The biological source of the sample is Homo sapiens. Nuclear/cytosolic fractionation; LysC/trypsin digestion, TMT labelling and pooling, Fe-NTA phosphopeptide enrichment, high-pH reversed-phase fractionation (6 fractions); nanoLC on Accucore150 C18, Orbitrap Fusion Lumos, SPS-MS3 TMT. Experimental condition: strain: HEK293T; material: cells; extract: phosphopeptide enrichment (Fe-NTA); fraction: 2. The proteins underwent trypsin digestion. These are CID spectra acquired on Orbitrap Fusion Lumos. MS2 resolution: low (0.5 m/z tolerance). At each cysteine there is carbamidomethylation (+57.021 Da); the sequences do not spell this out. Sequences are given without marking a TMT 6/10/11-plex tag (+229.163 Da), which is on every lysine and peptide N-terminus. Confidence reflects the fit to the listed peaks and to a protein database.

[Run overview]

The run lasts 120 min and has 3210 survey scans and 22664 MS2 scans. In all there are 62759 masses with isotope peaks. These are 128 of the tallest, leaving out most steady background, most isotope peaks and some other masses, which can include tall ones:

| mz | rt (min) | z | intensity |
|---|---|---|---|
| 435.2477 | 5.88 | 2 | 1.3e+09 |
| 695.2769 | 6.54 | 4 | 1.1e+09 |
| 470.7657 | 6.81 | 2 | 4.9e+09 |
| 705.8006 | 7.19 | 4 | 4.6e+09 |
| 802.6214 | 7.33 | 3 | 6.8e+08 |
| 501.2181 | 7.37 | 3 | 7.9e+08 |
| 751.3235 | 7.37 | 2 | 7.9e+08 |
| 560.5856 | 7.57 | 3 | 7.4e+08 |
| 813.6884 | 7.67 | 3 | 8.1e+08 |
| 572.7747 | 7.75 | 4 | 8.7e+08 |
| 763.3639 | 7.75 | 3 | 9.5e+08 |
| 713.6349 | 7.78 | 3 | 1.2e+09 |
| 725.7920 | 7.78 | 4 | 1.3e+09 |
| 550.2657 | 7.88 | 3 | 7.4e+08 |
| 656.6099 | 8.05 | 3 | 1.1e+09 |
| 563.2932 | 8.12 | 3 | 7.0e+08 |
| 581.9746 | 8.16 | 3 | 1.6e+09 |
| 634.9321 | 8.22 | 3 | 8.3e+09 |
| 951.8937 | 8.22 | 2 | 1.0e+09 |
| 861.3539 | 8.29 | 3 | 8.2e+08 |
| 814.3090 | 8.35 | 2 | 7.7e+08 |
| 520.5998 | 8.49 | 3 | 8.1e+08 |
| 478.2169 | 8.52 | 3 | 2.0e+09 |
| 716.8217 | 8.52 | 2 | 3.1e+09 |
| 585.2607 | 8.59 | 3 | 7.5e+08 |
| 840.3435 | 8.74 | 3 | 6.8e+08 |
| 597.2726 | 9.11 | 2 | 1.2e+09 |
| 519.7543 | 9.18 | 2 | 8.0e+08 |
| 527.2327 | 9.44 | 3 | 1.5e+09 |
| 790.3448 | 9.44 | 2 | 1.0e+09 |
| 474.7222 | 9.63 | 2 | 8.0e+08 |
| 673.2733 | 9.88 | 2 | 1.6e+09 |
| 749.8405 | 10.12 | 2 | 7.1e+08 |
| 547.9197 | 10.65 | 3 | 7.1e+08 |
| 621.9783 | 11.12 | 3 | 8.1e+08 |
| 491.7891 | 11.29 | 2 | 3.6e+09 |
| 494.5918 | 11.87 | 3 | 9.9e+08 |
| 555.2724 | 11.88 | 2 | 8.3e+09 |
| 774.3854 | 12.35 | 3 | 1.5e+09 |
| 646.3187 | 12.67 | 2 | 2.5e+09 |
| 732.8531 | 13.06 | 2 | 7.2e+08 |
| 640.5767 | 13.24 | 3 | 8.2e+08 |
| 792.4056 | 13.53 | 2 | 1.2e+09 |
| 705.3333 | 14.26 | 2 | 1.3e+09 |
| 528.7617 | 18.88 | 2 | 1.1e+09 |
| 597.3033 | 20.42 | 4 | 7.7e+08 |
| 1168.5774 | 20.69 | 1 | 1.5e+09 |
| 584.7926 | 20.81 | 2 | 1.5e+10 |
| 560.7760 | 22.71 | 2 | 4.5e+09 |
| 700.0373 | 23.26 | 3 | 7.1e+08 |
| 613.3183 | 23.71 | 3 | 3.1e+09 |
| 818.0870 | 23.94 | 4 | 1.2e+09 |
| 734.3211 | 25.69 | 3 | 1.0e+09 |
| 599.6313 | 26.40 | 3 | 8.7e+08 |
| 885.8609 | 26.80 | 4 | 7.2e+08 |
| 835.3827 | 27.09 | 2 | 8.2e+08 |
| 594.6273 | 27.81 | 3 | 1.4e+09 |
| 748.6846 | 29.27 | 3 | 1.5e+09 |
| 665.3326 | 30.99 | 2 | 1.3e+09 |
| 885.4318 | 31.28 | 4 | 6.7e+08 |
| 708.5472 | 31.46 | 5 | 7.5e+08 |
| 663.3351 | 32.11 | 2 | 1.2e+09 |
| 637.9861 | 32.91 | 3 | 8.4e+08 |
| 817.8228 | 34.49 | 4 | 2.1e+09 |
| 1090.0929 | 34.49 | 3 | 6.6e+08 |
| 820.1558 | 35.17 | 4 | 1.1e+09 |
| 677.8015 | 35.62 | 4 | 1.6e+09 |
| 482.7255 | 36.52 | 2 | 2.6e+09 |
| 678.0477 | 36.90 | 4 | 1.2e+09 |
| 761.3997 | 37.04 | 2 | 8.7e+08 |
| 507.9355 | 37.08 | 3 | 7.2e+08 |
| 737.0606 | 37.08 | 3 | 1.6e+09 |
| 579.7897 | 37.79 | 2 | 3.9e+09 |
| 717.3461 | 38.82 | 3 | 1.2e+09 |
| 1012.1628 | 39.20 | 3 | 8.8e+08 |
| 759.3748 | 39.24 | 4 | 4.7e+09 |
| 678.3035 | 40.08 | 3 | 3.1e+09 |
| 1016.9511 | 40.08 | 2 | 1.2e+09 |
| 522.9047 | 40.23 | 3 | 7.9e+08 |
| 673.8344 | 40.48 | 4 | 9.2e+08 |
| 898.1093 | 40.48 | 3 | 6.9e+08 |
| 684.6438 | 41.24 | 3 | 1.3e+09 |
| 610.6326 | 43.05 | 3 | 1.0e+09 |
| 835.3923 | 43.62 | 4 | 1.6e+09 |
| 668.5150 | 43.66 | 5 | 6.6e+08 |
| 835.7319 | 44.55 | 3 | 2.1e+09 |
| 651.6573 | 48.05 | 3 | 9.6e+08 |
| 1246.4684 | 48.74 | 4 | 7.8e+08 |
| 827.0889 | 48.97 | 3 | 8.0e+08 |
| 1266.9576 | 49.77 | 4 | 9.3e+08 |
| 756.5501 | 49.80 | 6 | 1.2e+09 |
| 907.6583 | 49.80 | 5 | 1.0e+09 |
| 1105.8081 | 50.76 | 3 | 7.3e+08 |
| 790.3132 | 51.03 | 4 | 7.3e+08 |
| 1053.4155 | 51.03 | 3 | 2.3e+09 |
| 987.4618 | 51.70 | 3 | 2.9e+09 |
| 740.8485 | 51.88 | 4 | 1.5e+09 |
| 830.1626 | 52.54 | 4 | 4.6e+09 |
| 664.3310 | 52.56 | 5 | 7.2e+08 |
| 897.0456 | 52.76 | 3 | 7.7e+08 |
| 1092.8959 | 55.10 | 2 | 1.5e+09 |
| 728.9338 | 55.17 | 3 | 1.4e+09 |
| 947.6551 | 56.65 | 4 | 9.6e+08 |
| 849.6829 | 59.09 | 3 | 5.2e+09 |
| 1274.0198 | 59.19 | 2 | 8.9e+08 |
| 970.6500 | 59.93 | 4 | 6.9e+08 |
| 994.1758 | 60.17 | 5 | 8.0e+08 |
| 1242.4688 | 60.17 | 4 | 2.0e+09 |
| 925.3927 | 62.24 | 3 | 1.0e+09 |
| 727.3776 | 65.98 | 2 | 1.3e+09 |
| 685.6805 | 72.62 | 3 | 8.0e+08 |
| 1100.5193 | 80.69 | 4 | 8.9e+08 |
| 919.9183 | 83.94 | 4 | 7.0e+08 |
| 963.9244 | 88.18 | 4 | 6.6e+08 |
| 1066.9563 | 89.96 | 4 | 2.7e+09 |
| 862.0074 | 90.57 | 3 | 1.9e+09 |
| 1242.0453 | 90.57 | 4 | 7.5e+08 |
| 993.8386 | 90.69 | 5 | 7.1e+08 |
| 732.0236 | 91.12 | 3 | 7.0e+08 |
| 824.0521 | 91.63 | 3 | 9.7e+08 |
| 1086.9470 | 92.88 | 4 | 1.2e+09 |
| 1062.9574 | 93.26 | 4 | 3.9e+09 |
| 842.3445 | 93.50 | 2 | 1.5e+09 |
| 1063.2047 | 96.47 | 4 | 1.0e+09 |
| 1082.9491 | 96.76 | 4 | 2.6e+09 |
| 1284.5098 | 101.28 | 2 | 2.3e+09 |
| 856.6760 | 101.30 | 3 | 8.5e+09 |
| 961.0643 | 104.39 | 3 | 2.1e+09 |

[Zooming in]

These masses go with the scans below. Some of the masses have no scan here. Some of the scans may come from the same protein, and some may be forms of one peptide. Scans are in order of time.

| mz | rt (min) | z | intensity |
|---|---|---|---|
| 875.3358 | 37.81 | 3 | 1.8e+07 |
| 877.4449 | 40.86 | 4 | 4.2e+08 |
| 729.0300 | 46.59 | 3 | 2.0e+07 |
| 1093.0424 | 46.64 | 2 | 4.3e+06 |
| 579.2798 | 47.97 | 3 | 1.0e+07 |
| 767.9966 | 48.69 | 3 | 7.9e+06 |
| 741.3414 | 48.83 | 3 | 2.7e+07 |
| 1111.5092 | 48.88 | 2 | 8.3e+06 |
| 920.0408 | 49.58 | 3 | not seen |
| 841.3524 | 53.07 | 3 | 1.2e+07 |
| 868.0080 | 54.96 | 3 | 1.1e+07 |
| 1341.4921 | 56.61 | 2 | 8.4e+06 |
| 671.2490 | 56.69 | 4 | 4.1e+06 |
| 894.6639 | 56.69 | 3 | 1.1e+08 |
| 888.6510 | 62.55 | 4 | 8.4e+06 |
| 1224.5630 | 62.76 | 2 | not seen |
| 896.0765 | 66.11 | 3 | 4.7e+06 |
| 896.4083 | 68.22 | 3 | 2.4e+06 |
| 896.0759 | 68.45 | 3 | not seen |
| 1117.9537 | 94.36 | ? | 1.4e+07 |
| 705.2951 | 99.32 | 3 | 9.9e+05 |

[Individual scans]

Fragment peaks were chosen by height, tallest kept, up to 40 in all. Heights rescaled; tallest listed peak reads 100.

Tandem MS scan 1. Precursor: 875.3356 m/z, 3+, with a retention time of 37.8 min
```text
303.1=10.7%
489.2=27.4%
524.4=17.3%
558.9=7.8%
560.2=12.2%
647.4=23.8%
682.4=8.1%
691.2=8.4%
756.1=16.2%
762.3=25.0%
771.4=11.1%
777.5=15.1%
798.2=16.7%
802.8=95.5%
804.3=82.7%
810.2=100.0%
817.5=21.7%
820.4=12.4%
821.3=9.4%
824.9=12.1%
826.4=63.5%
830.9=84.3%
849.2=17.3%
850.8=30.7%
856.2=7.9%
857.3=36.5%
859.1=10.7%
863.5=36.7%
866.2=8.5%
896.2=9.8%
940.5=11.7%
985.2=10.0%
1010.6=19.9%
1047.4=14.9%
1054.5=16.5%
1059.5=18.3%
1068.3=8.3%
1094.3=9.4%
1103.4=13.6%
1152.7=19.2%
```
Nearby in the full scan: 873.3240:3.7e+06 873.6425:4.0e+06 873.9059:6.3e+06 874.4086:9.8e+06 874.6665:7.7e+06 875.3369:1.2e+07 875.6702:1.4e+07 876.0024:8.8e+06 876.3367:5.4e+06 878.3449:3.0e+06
Best hit: MS[Phospho]PMGTASGS[Phospho]NS[Phospho]PTSDSASVQR
Confidence: tentative
Close rivals: MS[Phospho]PMGTAS[Phospho]GSNS[Phospho]PTSDSASVQR (doubtful); MS[Phospho]PMGT[Phospho]ASGSNS[Phospho]PTSDSASVQR (doubtful)
The site of the modification is ambiguous.
From: AN1-type zinc finger protein 5 (ZFAND5, O76080)
Identified fragments, taking the likeliest candidate: {"y2": 303.1, "y4": 489.2, "y5": 560.2, "y7": 762.3, "y10": 1047.4, "y10²⁺": 524.4, "y15²⁺": 820.4, "y16²⁺": 856.2, "b4": 756.1, "b7": 985.2, "b18²⁺": 1068.3, "y11-H3PO4²⁺": 558.9, "y15-H3PO4²⁺": 771.4, "y17-H3PO4²⁺": 857.3, "b16-H3PO4²⁺": 940.5, "b18-H2O²⁺": 1059.5}

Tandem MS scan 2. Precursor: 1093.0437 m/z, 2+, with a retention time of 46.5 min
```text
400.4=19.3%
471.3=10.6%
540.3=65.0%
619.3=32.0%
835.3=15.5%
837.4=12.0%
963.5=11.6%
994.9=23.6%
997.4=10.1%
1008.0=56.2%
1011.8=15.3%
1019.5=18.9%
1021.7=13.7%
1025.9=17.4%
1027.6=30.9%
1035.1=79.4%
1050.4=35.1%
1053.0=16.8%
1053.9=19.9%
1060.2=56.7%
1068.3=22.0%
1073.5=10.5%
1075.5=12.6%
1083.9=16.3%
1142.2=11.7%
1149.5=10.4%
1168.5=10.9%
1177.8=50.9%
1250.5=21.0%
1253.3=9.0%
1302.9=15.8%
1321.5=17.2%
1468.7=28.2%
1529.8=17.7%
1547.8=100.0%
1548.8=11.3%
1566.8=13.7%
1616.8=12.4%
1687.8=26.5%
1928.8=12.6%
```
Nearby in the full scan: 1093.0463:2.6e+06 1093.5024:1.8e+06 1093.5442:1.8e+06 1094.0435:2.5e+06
Best hit: AVAS[Phospho]PEATVSQTDENK
Confidence: confident
From: WASH complex subunit 2A (WASHC2A, Q641Q2) (or a close relative)
Identified fragments: {"y3": 619.3, "y5": 835.3, "y6": 963.5, "y7": 1050.4, "y8": 1149.5, "y9": 1250.5, "y10": 1321.5, "y12": 1547.8, "b2": 400.4, "b3": 471.3, "b13": 1566.8, "y12-H2O": 1529.8, "y13-H3PO4": 1616.8, "y14-H3PO4": 1687.8, "b4-H3PO4": 540.3, "b7-H3PO4": 837.4, "b13-H3PO4": 1468.7, "prec-H2O²⁺": 1083.9, "y12+i": 1548.8}

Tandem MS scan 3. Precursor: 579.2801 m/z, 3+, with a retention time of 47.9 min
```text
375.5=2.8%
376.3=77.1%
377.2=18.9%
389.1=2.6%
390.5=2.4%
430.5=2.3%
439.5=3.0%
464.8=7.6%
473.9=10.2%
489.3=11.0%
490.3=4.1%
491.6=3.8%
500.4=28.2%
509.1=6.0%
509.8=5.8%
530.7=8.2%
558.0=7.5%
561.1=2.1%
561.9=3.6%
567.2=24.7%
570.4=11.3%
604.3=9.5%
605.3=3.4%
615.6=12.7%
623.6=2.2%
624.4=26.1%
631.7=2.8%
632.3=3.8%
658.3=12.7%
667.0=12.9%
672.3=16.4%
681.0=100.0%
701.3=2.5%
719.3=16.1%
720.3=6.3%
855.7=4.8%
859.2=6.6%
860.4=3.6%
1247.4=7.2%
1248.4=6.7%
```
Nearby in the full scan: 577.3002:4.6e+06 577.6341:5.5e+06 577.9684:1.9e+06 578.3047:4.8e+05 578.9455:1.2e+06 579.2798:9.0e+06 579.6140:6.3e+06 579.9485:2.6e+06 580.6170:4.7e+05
Best hit: S[Phospho]NFSNSADDIK
Confidence: tentative
Close rivals: SNFS[Phospho]NSADDIK (doubtful); SNFSNS[Phospho]ADDIK (doubtful)
The site of the modification is ambiguous.
From: Chromobox protein homolog 5 (CBX5, P45973)
Identified fragments, taking the likeliest candidate: {"y1": 376.3, "y2": 489.3, "y3": 604.3, "y4": 719.3, "y6²⁺": 439.5, "b3": 658.3, "b5": 859.2, "b6²⁺": 473.9, "b7²⁺": 509.1, "b9": 1247.4, "b9²⁺": 624.4, "b10²⁺": 681.0, "y4-H2O": 701.3, "y8-H2O²⁺": 530.7, "b6-H2O²⁺": 464.8, "b7-H2O²⁺": 500.4, "b10-H3PO4²⁺": 631.7, "b9-H2O²⁺ or b9-NH3²⁺": 615.6, "b10-H2O²⁺ or b10-NH3²⁺": 672.3, "y1+i": 377.2, "y2+i": 490.3, "y3+i": 605.3, "y4+i": 720.3, "b9+i": 1248.4}

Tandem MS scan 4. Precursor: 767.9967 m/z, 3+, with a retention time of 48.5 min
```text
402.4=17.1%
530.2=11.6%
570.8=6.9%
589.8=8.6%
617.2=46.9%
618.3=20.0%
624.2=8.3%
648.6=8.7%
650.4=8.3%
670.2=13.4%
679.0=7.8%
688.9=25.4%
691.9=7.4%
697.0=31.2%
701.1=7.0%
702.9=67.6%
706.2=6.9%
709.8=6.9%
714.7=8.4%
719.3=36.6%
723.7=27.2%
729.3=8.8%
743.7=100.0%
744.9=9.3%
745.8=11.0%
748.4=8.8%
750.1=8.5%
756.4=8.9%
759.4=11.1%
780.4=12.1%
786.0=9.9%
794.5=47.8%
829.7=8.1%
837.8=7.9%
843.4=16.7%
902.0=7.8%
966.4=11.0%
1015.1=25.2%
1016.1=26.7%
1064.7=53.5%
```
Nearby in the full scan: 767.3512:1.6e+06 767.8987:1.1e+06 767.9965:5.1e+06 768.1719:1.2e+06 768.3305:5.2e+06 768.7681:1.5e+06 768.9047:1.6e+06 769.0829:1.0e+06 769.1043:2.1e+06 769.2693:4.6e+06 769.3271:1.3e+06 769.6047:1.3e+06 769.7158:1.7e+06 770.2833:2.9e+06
Best hit: SGYIS[Phospho]ESENS[Phospho]EISQQVR
Confidence: leaning
Close rivals: SGYISES[Phospho]ENS[Phospho]EISQQVR (doubtful)
The site of the modification is ambiguous.
From: ATPase family AAA domain-containing protein 5 (ATAD5, Q96QE3)
Identified fragments, taking the likeliest candidate: {"y3": 402.4, "y4": 530.2, "y5": 617.2, "y9²⁺": 570.8, "y11²⁺": 679.0, "y12²⁺": 743.7, "b4": 650.4, "b12²⁺": 843.4, "b15²⁺": 1015.1, "b16²⁺": 1064.7, "b5-H3PO4": 719.3, "b9-H3PO4²⁺": 589.8, "b12-H3PO4²⁺": 794.5, "b13-H3PO4²⁺": 837.8, "b14-H3PO4²⁺": 902.0, "b15-H3PO4²⁺": 966.4, "y5+i": 618.3}

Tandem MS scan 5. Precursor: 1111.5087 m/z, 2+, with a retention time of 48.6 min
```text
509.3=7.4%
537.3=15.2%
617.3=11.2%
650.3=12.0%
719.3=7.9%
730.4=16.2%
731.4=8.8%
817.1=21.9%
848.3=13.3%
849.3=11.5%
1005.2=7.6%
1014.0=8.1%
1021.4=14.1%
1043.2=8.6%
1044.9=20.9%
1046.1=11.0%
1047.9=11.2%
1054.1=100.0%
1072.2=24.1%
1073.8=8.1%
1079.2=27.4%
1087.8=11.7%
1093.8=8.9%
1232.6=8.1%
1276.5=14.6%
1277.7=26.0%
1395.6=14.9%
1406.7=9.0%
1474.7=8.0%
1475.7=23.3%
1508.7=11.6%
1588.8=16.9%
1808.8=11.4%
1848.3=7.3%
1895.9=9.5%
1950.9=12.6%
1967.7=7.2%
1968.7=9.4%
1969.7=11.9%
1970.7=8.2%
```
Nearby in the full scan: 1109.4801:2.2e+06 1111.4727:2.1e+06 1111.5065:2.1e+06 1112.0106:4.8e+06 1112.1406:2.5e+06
Best hit: SGYIS[Phospho]ESENSEISQQVR
Confidence: leaning
Close rivals: SGYISES[Phospho]ENSEISQQVR (doubtful)
The site of the modification is ambiguous.
From: ATPase family AAA domain-containing protein 5 (ATAD5, Q96QE3)
Identified fragments, taking the likeliest candidate: {"y5": 617.3, "y6": 730.4, "y11": 1276.5, "b3": 537.3, "b4": 650.3, "y13-H3PO4": 1474.7, "b5-H3PO4": 719.3, "b6-H3PO4": 848.3, "a3": 509.3, "y6+i": 731.4}

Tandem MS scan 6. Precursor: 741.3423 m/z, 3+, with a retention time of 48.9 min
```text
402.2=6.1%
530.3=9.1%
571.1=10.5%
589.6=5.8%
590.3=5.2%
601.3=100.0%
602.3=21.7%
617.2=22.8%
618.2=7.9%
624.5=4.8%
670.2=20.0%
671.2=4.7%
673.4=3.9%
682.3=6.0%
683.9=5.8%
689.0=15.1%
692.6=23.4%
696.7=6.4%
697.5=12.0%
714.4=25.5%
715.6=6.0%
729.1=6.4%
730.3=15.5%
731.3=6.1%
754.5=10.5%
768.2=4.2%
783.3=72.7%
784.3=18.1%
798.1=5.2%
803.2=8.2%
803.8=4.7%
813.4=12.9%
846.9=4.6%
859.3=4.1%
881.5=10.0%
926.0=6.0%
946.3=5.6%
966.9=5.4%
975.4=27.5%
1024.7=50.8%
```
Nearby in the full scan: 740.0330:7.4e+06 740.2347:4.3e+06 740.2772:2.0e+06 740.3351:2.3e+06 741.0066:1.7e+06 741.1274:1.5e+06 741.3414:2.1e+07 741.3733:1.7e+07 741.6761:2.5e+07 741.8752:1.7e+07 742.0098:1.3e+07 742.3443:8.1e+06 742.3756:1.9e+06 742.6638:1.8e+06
Best hit: SGYIS[Phospho]ESENSEISQQVR
Confidence: tentative
Close rivals: SGYISES[Phospho]ENSEISQQVR (doubtful); SGYISESENS[Phospho]EISQQVR (doubtful); S[Phospho]GYISESENSEISQQVR (doubtful)
The site of the modification is ambiguous.
From: ATPase family AAA domain-containing protein 5 (ATAD5, Q96QE3)
Identified fragments, taking the likeliest candidate: {"y3": 402.2, "y4": 530.3, "y5": 617.2, "y6": 730.3, "y7": 859.3, "b10²⁺": 682.3, "b12²⁺": 803.2, "b13²⁺": 846.9, "b16²⁺": 1024.7, "b9-H3PO4²⁺": 589.6, "b10-H2O²⁺": 673.4, "b12-H3PO4²⁺": 754.5, "b13-H3PO4²⁺": 798.1, "b15-H3PO4²⁺": 926.0, "b16-H3PO4²⁺ or b15²⁺": 975.4, "y5+i": 618.2, "y6+i": 731.3}

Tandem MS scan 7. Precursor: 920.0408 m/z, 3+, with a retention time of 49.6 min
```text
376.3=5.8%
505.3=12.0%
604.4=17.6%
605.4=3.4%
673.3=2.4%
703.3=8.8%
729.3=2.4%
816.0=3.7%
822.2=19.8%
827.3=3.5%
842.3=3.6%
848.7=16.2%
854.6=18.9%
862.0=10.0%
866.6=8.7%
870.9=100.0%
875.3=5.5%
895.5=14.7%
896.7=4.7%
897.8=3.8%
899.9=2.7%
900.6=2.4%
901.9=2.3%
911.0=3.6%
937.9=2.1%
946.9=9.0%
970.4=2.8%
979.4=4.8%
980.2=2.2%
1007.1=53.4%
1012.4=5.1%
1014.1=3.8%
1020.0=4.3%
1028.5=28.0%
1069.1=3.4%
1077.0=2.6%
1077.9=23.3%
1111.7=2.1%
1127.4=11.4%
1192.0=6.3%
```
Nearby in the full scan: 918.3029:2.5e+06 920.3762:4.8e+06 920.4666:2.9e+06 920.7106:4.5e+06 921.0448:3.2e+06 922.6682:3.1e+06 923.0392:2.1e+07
Best hit: RTADS[Phospho]S[Phospho]SS[Phospho]EDEEEYVVEK
Confidence: doubtful
Close rivals: RTADS[Phospho]S[Phospho]S[Phospho]SEDEEEYVVEK (doubtful); RTADS[Phospho]SS[Phospho]S[Phospho]EDEEEYVVEK (doubtful); RTADSS[Phospho]S[Phospho]S[Phospho]EDEEEYVVEK (doubtful)
The site of the modification is ambiguous.
From: Chromobox protein homolog 5 (CBX5, P45973), if the peptide is right
Identified fragments, taking the likeliest candidate: {"y1": 376.3, "y2": 505.3, "y3": 604.4, "y4": 703.3, "y5": 866.6, "b4": 673.3, "b6": 1007.1, "b13²⁺": 946.9, "b14²⁺": 1028.5, "b15²⁺": 1077.9, "b17²⁺": 1192.0, "y12-H3PO4²⁺": 827.3, "y13-H3PO4²⁺": 911.0, "b5-H2O": 822.2, "b13-H2O²⁺": 937.9, "b16²⁺ or y16-H2O²⁺": 1127.4, "y3+i": 605.4}

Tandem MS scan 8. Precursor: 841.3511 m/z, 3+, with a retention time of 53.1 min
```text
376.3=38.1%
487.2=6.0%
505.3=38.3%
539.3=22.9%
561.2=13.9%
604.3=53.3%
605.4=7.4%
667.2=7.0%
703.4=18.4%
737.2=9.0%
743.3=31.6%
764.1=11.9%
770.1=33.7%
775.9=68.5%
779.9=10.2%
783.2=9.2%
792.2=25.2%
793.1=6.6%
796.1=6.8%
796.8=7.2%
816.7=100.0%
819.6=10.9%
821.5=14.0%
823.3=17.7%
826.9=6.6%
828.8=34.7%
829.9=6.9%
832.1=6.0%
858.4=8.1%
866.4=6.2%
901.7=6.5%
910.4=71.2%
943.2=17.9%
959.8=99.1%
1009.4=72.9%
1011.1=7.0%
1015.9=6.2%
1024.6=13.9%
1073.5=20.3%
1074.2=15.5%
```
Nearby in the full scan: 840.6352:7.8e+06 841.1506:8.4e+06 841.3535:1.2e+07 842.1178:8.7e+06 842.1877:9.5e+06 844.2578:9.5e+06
Best hit: TADS[Phospho]SSS[Phospho]EDEEEYVVEK
Confidence: doubtful
Close rivals: TADS[Phospho]SS[Phospho]SEDEEEYVVEK (doubtful); TADS[Phospho]S[Phospho]SSEDEEEYVVEK (doubtful); T[Phospho]ADSSSS[Phospho]EDEEEYVVEK (doubtful)
The site of the modification is ambiguous.
From: Chromobox protein homolog 5 (CBX5, P45973), if the peptide is right
Identified fragments, taking the likeliest candidate: {"y1": 376.3, "y2": 505.3, "y3": 604.3, "y4": 703.4, "y5": 866.4, "b6": 858.4, "b11²⁺": 764.1, "b12²⁺": 828.8, "b13²⁺": 910.4, "b14²⁺": 959.8, "b15²⁺": 1009.4, "b16²⁺": 1074.2, "y2-H2O": 487.2, "b12-H3PO4²⁺": 779.9, "y3+i": 605.4}

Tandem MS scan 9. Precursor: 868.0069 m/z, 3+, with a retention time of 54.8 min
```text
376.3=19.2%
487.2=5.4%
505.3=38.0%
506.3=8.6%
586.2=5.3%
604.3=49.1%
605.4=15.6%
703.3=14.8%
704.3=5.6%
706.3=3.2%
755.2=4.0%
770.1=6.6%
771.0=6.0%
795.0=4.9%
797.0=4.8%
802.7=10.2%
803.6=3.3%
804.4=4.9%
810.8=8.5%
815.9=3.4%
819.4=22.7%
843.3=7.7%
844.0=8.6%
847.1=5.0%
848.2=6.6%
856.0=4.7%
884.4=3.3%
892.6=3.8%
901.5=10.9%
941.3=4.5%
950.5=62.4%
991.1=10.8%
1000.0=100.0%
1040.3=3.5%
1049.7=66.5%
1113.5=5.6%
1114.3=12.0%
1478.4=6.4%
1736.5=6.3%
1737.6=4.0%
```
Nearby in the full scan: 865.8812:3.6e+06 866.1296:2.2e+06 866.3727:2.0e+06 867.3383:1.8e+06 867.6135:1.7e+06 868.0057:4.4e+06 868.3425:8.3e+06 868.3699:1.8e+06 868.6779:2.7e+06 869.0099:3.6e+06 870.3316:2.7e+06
Best hit: TADS[Phospho]SS[Phospho]S[Phospho]EDEEEYVVEK
Confidence: doubtful
Close rivals: TADS[Phospho]S[Phospho]SS[Phospho]EDEEEYVVEK (doubtful); TADS[Phospho]S[Phospho]S[Phospho]SEDEEEYVVEK (doubtful); T[Phospho]ADSSS[Phospho]S[Phospho]EDEEEYVVEK (doubtful)
The site of the modification is ambiguous.
From: Chromobox protein homolog 5 (CBX5, P45973), if the peptide is right
Identified fragments, taking the likeliest candidate: {"y1": 376.3, "y2": 505.3, "y3": 604.3, "y4": 703.3, "b10": 1478.4, "b11²⁺": 804.4, "b12": 1736.5, "b13²⁺": 950.5, "b14²⁺": 1000.0, "b15²⁺": 1049.7, "b16²⁺": 1114.3, "y2-H2O": 487.2, "b4-H3PO4": 586.2, "b11-H3PO4²⁺": 755.2, "b13-H3PO4²⁺": 901.5, "b13-H2O²⁺": 941.3, "b15-H2O²⁺": 1040.3, "b14-H2O²⁺ or b14-NH3²⁺": 991.1, "y2+i": 506.3, "y3+i": 605.4, "y4+i": 704.3, "b12+i": 1737.6}

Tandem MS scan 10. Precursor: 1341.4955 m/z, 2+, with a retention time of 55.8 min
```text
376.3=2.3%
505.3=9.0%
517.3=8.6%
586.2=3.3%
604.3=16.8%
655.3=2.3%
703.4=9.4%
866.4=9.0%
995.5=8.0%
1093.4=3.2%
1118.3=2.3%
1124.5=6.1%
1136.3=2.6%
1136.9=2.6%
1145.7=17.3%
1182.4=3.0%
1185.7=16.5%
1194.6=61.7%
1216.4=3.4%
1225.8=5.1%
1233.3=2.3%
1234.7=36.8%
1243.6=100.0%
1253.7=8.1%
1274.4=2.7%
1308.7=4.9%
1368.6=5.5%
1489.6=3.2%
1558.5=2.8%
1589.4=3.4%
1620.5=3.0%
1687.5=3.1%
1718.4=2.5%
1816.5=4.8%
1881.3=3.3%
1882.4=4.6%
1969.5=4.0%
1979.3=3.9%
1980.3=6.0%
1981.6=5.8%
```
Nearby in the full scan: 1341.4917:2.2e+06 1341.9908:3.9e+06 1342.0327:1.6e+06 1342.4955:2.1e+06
Best hit: TADS[Phospho]S[Phospho]S[Phospho]S[Phospho]EDEEEYVVEK
Confidence: fairly confident
From: Chromobox protein homolog 5 (CBX5, P45973)
Identified fragments: {"y1": 376.3, "y2": 505.3, "y3": 604.3, "y4": 703.4, "y5": 866.4, "y6": 995.5, "y7": 1124.5, "y8": 1253.7, "y9": 1368.6, "b3": 517.3, "b10": 1558.5, "b11": 1687.5, "b12": 1816.5, "y13-NH3": 1981.6, "b4-H3PO4": 586.2, "b8-H3PO4": 1216.4, "b11-H3PO4": 1589.4, "b12-H3PO4": 1718.4}

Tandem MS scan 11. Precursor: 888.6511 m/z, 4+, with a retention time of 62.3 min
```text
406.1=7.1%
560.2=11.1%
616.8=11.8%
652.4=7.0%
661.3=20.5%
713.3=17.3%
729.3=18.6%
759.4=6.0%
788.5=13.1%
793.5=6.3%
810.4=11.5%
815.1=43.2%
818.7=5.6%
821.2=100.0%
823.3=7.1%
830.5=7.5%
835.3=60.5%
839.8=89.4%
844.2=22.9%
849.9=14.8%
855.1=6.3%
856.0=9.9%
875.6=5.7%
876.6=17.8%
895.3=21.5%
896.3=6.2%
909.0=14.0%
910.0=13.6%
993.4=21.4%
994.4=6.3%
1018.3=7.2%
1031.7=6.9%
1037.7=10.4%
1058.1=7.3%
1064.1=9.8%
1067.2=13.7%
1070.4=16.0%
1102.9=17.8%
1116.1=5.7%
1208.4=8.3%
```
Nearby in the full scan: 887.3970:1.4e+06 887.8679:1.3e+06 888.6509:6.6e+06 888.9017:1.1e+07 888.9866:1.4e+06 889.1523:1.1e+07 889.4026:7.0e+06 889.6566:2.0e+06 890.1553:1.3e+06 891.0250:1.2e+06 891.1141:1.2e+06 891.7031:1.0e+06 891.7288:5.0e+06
Best hit: EERS[Phospho]PQTLAPVGEDAMKT[Phospho]PS[Phospho]PAAEDAR
Confidence: leaning
Close rivals: EERSPQT[Phospho]LAPVGEDAMKT[Phospho]PS[Phospho]PAAEDAR (doubtful); EERS[Phospho]PQT[Phospho]LAPVGEDAMKTPS[Phospho]PAAEDAR (doubtful)
The site of the modification is ambiguous.
From: Symplekin (SYMPK, Q92797)
Identified fragments, taking the likeliest candidate: {"y7": 729.3, "y9": 993.4, "y18²⁺": 1116.1, "y20²⁺": 1208.4, "y21³⁺": 839.8, "b11²⁺": 759.4, "y9-H3PO4": 895.3, "y13-H3PO4²⁺": 818.7, "b4-H3PO4": 713.3, "b5-H3PO4": 810.4, "b18-H3PO4³⁺": 821.2, "b25-H3PO4³⁺": 1070.4, "b9²⁺ or b10-H3PO4²⁺": 661.3, "y18-H3PO4²⁺ or y17²⁺": 1067.2, "b25³⁺ or y19-H3PO4²⁺": 1102.9, "y9+i": 994.4}

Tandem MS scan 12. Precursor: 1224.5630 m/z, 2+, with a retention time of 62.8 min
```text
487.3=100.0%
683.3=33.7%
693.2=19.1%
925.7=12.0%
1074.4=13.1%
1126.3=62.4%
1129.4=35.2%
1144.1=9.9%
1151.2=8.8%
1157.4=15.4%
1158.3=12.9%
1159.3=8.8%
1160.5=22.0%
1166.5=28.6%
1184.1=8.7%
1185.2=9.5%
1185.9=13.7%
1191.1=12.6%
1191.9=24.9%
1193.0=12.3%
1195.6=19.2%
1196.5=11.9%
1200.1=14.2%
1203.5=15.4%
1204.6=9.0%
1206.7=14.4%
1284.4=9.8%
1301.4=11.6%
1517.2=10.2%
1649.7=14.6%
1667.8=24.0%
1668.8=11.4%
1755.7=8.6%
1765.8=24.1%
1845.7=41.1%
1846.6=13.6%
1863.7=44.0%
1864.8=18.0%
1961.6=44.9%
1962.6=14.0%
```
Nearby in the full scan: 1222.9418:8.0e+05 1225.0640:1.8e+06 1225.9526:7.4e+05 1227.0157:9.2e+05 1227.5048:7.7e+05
Best hit: AADPVPSFDES[Phospho]SQDTSEK
Confidence: tentative
Close rivals: AADPVPSFDESS[Phospho]QDTSEK (doubtful)
The site of the modification is ambiguous.
From: ATPase family AAA domain-containing protein 5 (ATAD5, Q96QE3)
Identified fragments, taking the likeliest candidate: {"y4": 693.2, "y13": 1765.8, "y15": 1961.6, "y17²⁺": 1074.4, "b3": 487.3, "b5": 683.3, "b9": 1129.4, "b14": 1755.7, "y9-H2O": 1301.4, "y13-H3PO4": 1667.8, "y15-H3PO4": 1863.7, "b16-H3PO4": 1845.7, "y13-H3PO4+i": 1668.8, "b16-H3PO4+i": 1846.6, "y15+i": 1962.6}

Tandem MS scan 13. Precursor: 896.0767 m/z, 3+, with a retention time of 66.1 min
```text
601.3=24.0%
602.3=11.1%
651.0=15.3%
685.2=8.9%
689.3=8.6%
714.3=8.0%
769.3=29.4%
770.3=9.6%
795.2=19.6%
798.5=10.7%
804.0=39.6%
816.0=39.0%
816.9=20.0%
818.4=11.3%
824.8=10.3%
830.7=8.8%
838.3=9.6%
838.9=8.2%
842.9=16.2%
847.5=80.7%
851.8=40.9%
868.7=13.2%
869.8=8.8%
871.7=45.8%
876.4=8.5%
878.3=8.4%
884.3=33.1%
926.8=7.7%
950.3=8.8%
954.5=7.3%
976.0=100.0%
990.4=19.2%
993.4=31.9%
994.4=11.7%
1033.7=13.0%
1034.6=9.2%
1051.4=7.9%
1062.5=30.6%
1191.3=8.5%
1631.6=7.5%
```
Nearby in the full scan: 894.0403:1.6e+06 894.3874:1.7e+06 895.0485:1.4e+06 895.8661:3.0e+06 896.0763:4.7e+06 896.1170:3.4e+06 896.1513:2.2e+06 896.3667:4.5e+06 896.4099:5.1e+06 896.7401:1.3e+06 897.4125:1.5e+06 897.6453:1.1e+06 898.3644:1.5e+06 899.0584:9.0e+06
Best hit: DVATS[Phospho]PISPTENNTT[Phospho]PPDALTR
Confidence: leaning
Close rivals: DVAT[Phospho]SPISPTENNTT[Phospho]PPDALTR (doubtful); DVATS[Phospho]PISPTENNTTPPDALT[Phospho]R (doubtful)
The site of the modification is ambiguous.
From: Serine/threonine-protein kinase PAK 1 (PAK1, Q13153)
Identified fragments, taking the likeliest candidate: {"y7": 769.3, "y9": 1051.4, "y14²⁺": 804.0, "y15²⁺": 847.5, "b7": 993.4, "b13²⁺": 818.4, "b14²⁺": 868.7, "y15-H3PO4²⁺": 798.5, "b8-H2O": 1062.5, "y15-NH3²⁺ or y15-H2O²⁺": 838.9, "y8 or b15-H2O²⁺": 950.3, "y7+i": 770.3, "b7+i": 994.4}

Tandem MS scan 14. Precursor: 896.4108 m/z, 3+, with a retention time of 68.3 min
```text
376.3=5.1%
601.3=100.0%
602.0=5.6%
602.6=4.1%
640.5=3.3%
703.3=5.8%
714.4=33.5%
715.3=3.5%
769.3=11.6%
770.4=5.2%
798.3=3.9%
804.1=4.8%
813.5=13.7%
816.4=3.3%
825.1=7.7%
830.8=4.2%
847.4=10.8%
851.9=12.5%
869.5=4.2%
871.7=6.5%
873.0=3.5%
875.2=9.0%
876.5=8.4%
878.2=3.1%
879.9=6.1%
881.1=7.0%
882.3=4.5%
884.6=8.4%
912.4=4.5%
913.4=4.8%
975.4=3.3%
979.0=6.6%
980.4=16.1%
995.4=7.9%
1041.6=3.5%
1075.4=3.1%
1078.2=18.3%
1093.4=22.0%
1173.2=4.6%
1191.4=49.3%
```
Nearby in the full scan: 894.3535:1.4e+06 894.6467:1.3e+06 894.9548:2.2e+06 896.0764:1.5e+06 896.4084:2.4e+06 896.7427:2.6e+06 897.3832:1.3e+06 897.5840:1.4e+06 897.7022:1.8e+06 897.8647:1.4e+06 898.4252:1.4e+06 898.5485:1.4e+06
Best hit: DVATSPIS[Phospho]PTENNTT[Phospho]PPDALTR as its M+1 isotope
Confidence: doubtful
Close rivals: DVATS[Phospho]PISPTENNTT[Phospho]PPDALTR as its M+1 isotope (doubtful)
The site of the modification is ambiguous.
From: Serine/threonine-protein kinase PAK 1 (PAK1, Q13153), if the peptide is right
Identified fragments, taking the likeliest candidate: {"y7": 769.3, "y11²⁺": 640.5, "y14²⁺": 804.1, "b5": 703.3, "b7": 913.4, "y19-NH3²⁺": 1078.2, "y7+i": 770.4}

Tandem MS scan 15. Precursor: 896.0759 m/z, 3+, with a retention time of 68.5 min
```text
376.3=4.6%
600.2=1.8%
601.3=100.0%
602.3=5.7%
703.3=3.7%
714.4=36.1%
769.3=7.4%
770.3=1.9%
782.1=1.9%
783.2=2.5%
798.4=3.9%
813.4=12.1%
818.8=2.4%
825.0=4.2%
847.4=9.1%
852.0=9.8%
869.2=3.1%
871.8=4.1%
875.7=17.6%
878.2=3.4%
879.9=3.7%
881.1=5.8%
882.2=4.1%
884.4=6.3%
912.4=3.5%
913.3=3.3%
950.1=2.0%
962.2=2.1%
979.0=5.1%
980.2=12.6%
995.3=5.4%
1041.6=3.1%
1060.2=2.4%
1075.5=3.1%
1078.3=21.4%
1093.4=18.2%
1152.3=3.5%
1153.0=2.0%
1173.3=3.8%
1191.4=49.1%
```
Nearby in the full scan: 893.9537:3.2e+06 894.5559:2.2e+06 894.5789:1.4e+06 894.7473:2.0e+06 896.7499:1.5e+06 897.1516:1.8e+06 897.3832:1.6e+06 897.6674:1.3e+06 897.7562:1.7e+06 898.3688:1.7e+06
Best hit: DVATS[Phospho]PISPTENNTT[Phospho]PPDALTR
Confidence: doubtful
Close rivals: DVATSPIS[Phospho]PTENNTT[Phospho]PPDALTR (doubtful)
The site of the modification is ambiguous.
From: Serine/threonine-protein kinase PAK 1 (PAK1, Q13153), if the peptide is right
Identified fragments, taking the likeliest candidate: {"y15²⁺": 847.4, "b5": 783.2, "y15-H3PO4²⁺": 798.4}

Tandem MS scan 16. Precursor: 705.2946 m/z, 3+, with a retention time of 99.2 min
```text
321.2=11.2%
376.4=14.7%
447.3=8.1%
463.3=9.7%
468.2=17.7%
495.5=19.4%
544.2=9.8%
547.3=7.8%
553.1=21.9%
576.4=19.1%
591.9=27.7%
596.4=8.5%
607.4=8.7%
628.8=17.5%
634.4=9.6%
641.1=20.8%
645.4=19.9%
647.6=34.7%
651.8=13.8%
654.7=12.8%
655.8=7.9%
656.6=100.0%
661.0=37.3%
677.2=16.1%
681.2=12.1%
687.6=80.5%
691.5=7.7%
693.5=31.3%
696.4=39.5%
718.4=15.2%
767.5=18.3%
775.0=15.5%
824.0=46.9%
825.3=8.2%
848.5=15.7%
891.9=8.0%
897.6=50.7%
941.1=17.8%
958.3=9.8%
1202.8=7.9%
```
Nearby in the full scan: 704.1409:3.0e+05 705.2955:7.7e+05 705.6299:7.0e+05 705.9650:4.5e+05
Best hit: GLFS[Phospho]DEEDSEDLFSSQ
Confidence: fairly confident
From: WASH complex subunit 2A (WASHC2A, Q641Q2) (or a close relative)
Identified fragments: {"y3": 321.2, "y4": 468.2, "y6": 696.4, "y7": 825.3, "b3": 547.3, "b6": 958.3, "b9²⁺": 645.4, "b11²⁺": 767.5, "b12²⁺": 824.0, "b13²⁺": 897.6, "b14²⁺": 941.1, "b8-H3PO4²⁺": 553.1, "b9-H3PO4²⁺": 596.4, "b10-H3PO4²⁺": 661.0, "b11-H3PO4²⁺": 718.4, "b12-H3PO4²⁺": 775.0, "b13-H3PO4²⁺": 848.5, "b14-H3PO4²⁺": 891.9}

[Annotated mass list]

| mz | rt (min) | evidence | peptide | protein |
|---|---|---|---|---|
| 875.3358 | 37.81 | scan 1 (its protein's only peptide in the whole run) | MS[Phospho]PMGTASGS[Phospho]NS[Phospho]PTSDSASVQR (site uncertain) | ZFAND5 (rests on one peptide) |
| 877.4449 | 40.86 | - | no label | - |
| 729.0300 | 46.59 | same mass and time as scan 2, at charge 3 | AVAS[Phospho]PEATVSQTDENK | WASHC2A (or a close relative) |
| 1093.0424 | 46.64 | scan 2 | AVAS[Phospho]PEATVSQTDENK | WASHC2A (or a close relative) |
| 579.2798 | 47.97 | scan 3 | S[Phospho]NFSNSADDIK (site uncertain) | CBX5 |
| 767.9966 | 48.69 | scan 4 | SGYIS[Phospho]ESENS[Phospho]EISQQVR (site uncertain) | ATAD5 |
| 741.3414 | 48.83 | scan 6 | SGYIS[Phospho]ESENSEISQQVR (site uncertain) | ATAD5 |
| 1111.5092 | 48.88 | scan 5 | SGYIS[Phospho]ESENSEISQQVR (site uncertain) | ATAD5 |
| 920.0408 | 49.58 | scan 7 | RTADS[Phospho]S[Phospho]SS[Phospho]EDEEEYVVEK (only a guess) | CBX5, if the peptide is right |
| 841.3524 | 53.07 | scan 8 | TADS[Phospho]SSS[Phospho]EDEEEYVVEK (only a guess) | CBX5, if the peptide is right |
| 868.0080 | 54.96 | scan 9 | TADS[Phospho]SS[Phospho]S[Phospho]EDEEEYVVEK (only a guess) | CBX5, if the peptide is right |
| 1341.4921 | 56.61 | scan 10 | TADS[Phospho]S[Phospho]S[Phospho]S[Phospho]EDEEEYVVEK | CBX5 |
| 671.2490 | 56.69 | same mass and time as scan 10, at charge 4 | TADS[Phospho]S[Phospho]S[Phospho]S[Phospho]EDEEEYVVEK | CBX5 |
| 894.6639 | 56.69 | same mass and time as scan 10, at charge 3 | TADS[Phospho]S[Phospho]S[Phospho]S[Phospho]EDEEEYVVEK | CBX5 |
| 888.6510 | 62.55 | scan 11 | EERS[Phospho]PQTLAPVGEDAMKT[Phospho]PS[Phospho]PAAEDAR (site uncertain) | SYMPK |
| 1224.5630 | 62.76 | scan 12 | AADPVPSFDES[Phospho]SQDTSEK (site uncertain) | ATAD5 |
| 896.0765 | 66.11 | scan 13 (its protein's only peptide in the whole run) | DVATS[Phospho]PISPTENNTT[Phospho]PPDALTR (site uncertain) | PAK1 (rests on one peptide) |
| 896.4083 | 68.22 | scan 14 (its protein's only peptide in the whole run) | DVATSPIS[Phospho]PTENNTT[Phospho]PPDALTR as its M+1 isotope (only a guess) | PAK1, if the peptide is right (rests on one peptide) |
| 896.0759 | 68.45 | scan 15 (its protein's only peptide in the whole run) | DVATS[Phospho]PISPTENNTT[Phospho]PPDALTR (only a guess) | PAK1, if the peptide is right (rests on one peptide) |
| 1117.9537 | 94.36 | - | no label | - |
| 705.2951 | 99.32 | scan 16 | GLFS[Phospho]DEEDSEDLFSSQ | WASHC2A (or a close relative) |

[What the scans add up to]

- Scans 2 and 16: 2 peptides of WASH complex subunit 2A (WASHC2A, Q641Q2). These scans cover residues 495-510 and 536-551 of its 1341 residues. Each could also come from a close relative.
- Scans 3 and 10: 2 peptides of Chromobox protein homolog 5 (CBX5, P45973). These scans cover residues 8-24 and 92-102 of its 191 residues. Scans 7, 8 and 9 may belong here too.
- Scans 4, 5, 6 and 12: 2 peptides of ATPase family AAA domain-containing protein 5 (ATAD5, Q96QE3). These scans cover residues 302-318 and 806-823 of its 1844 residues.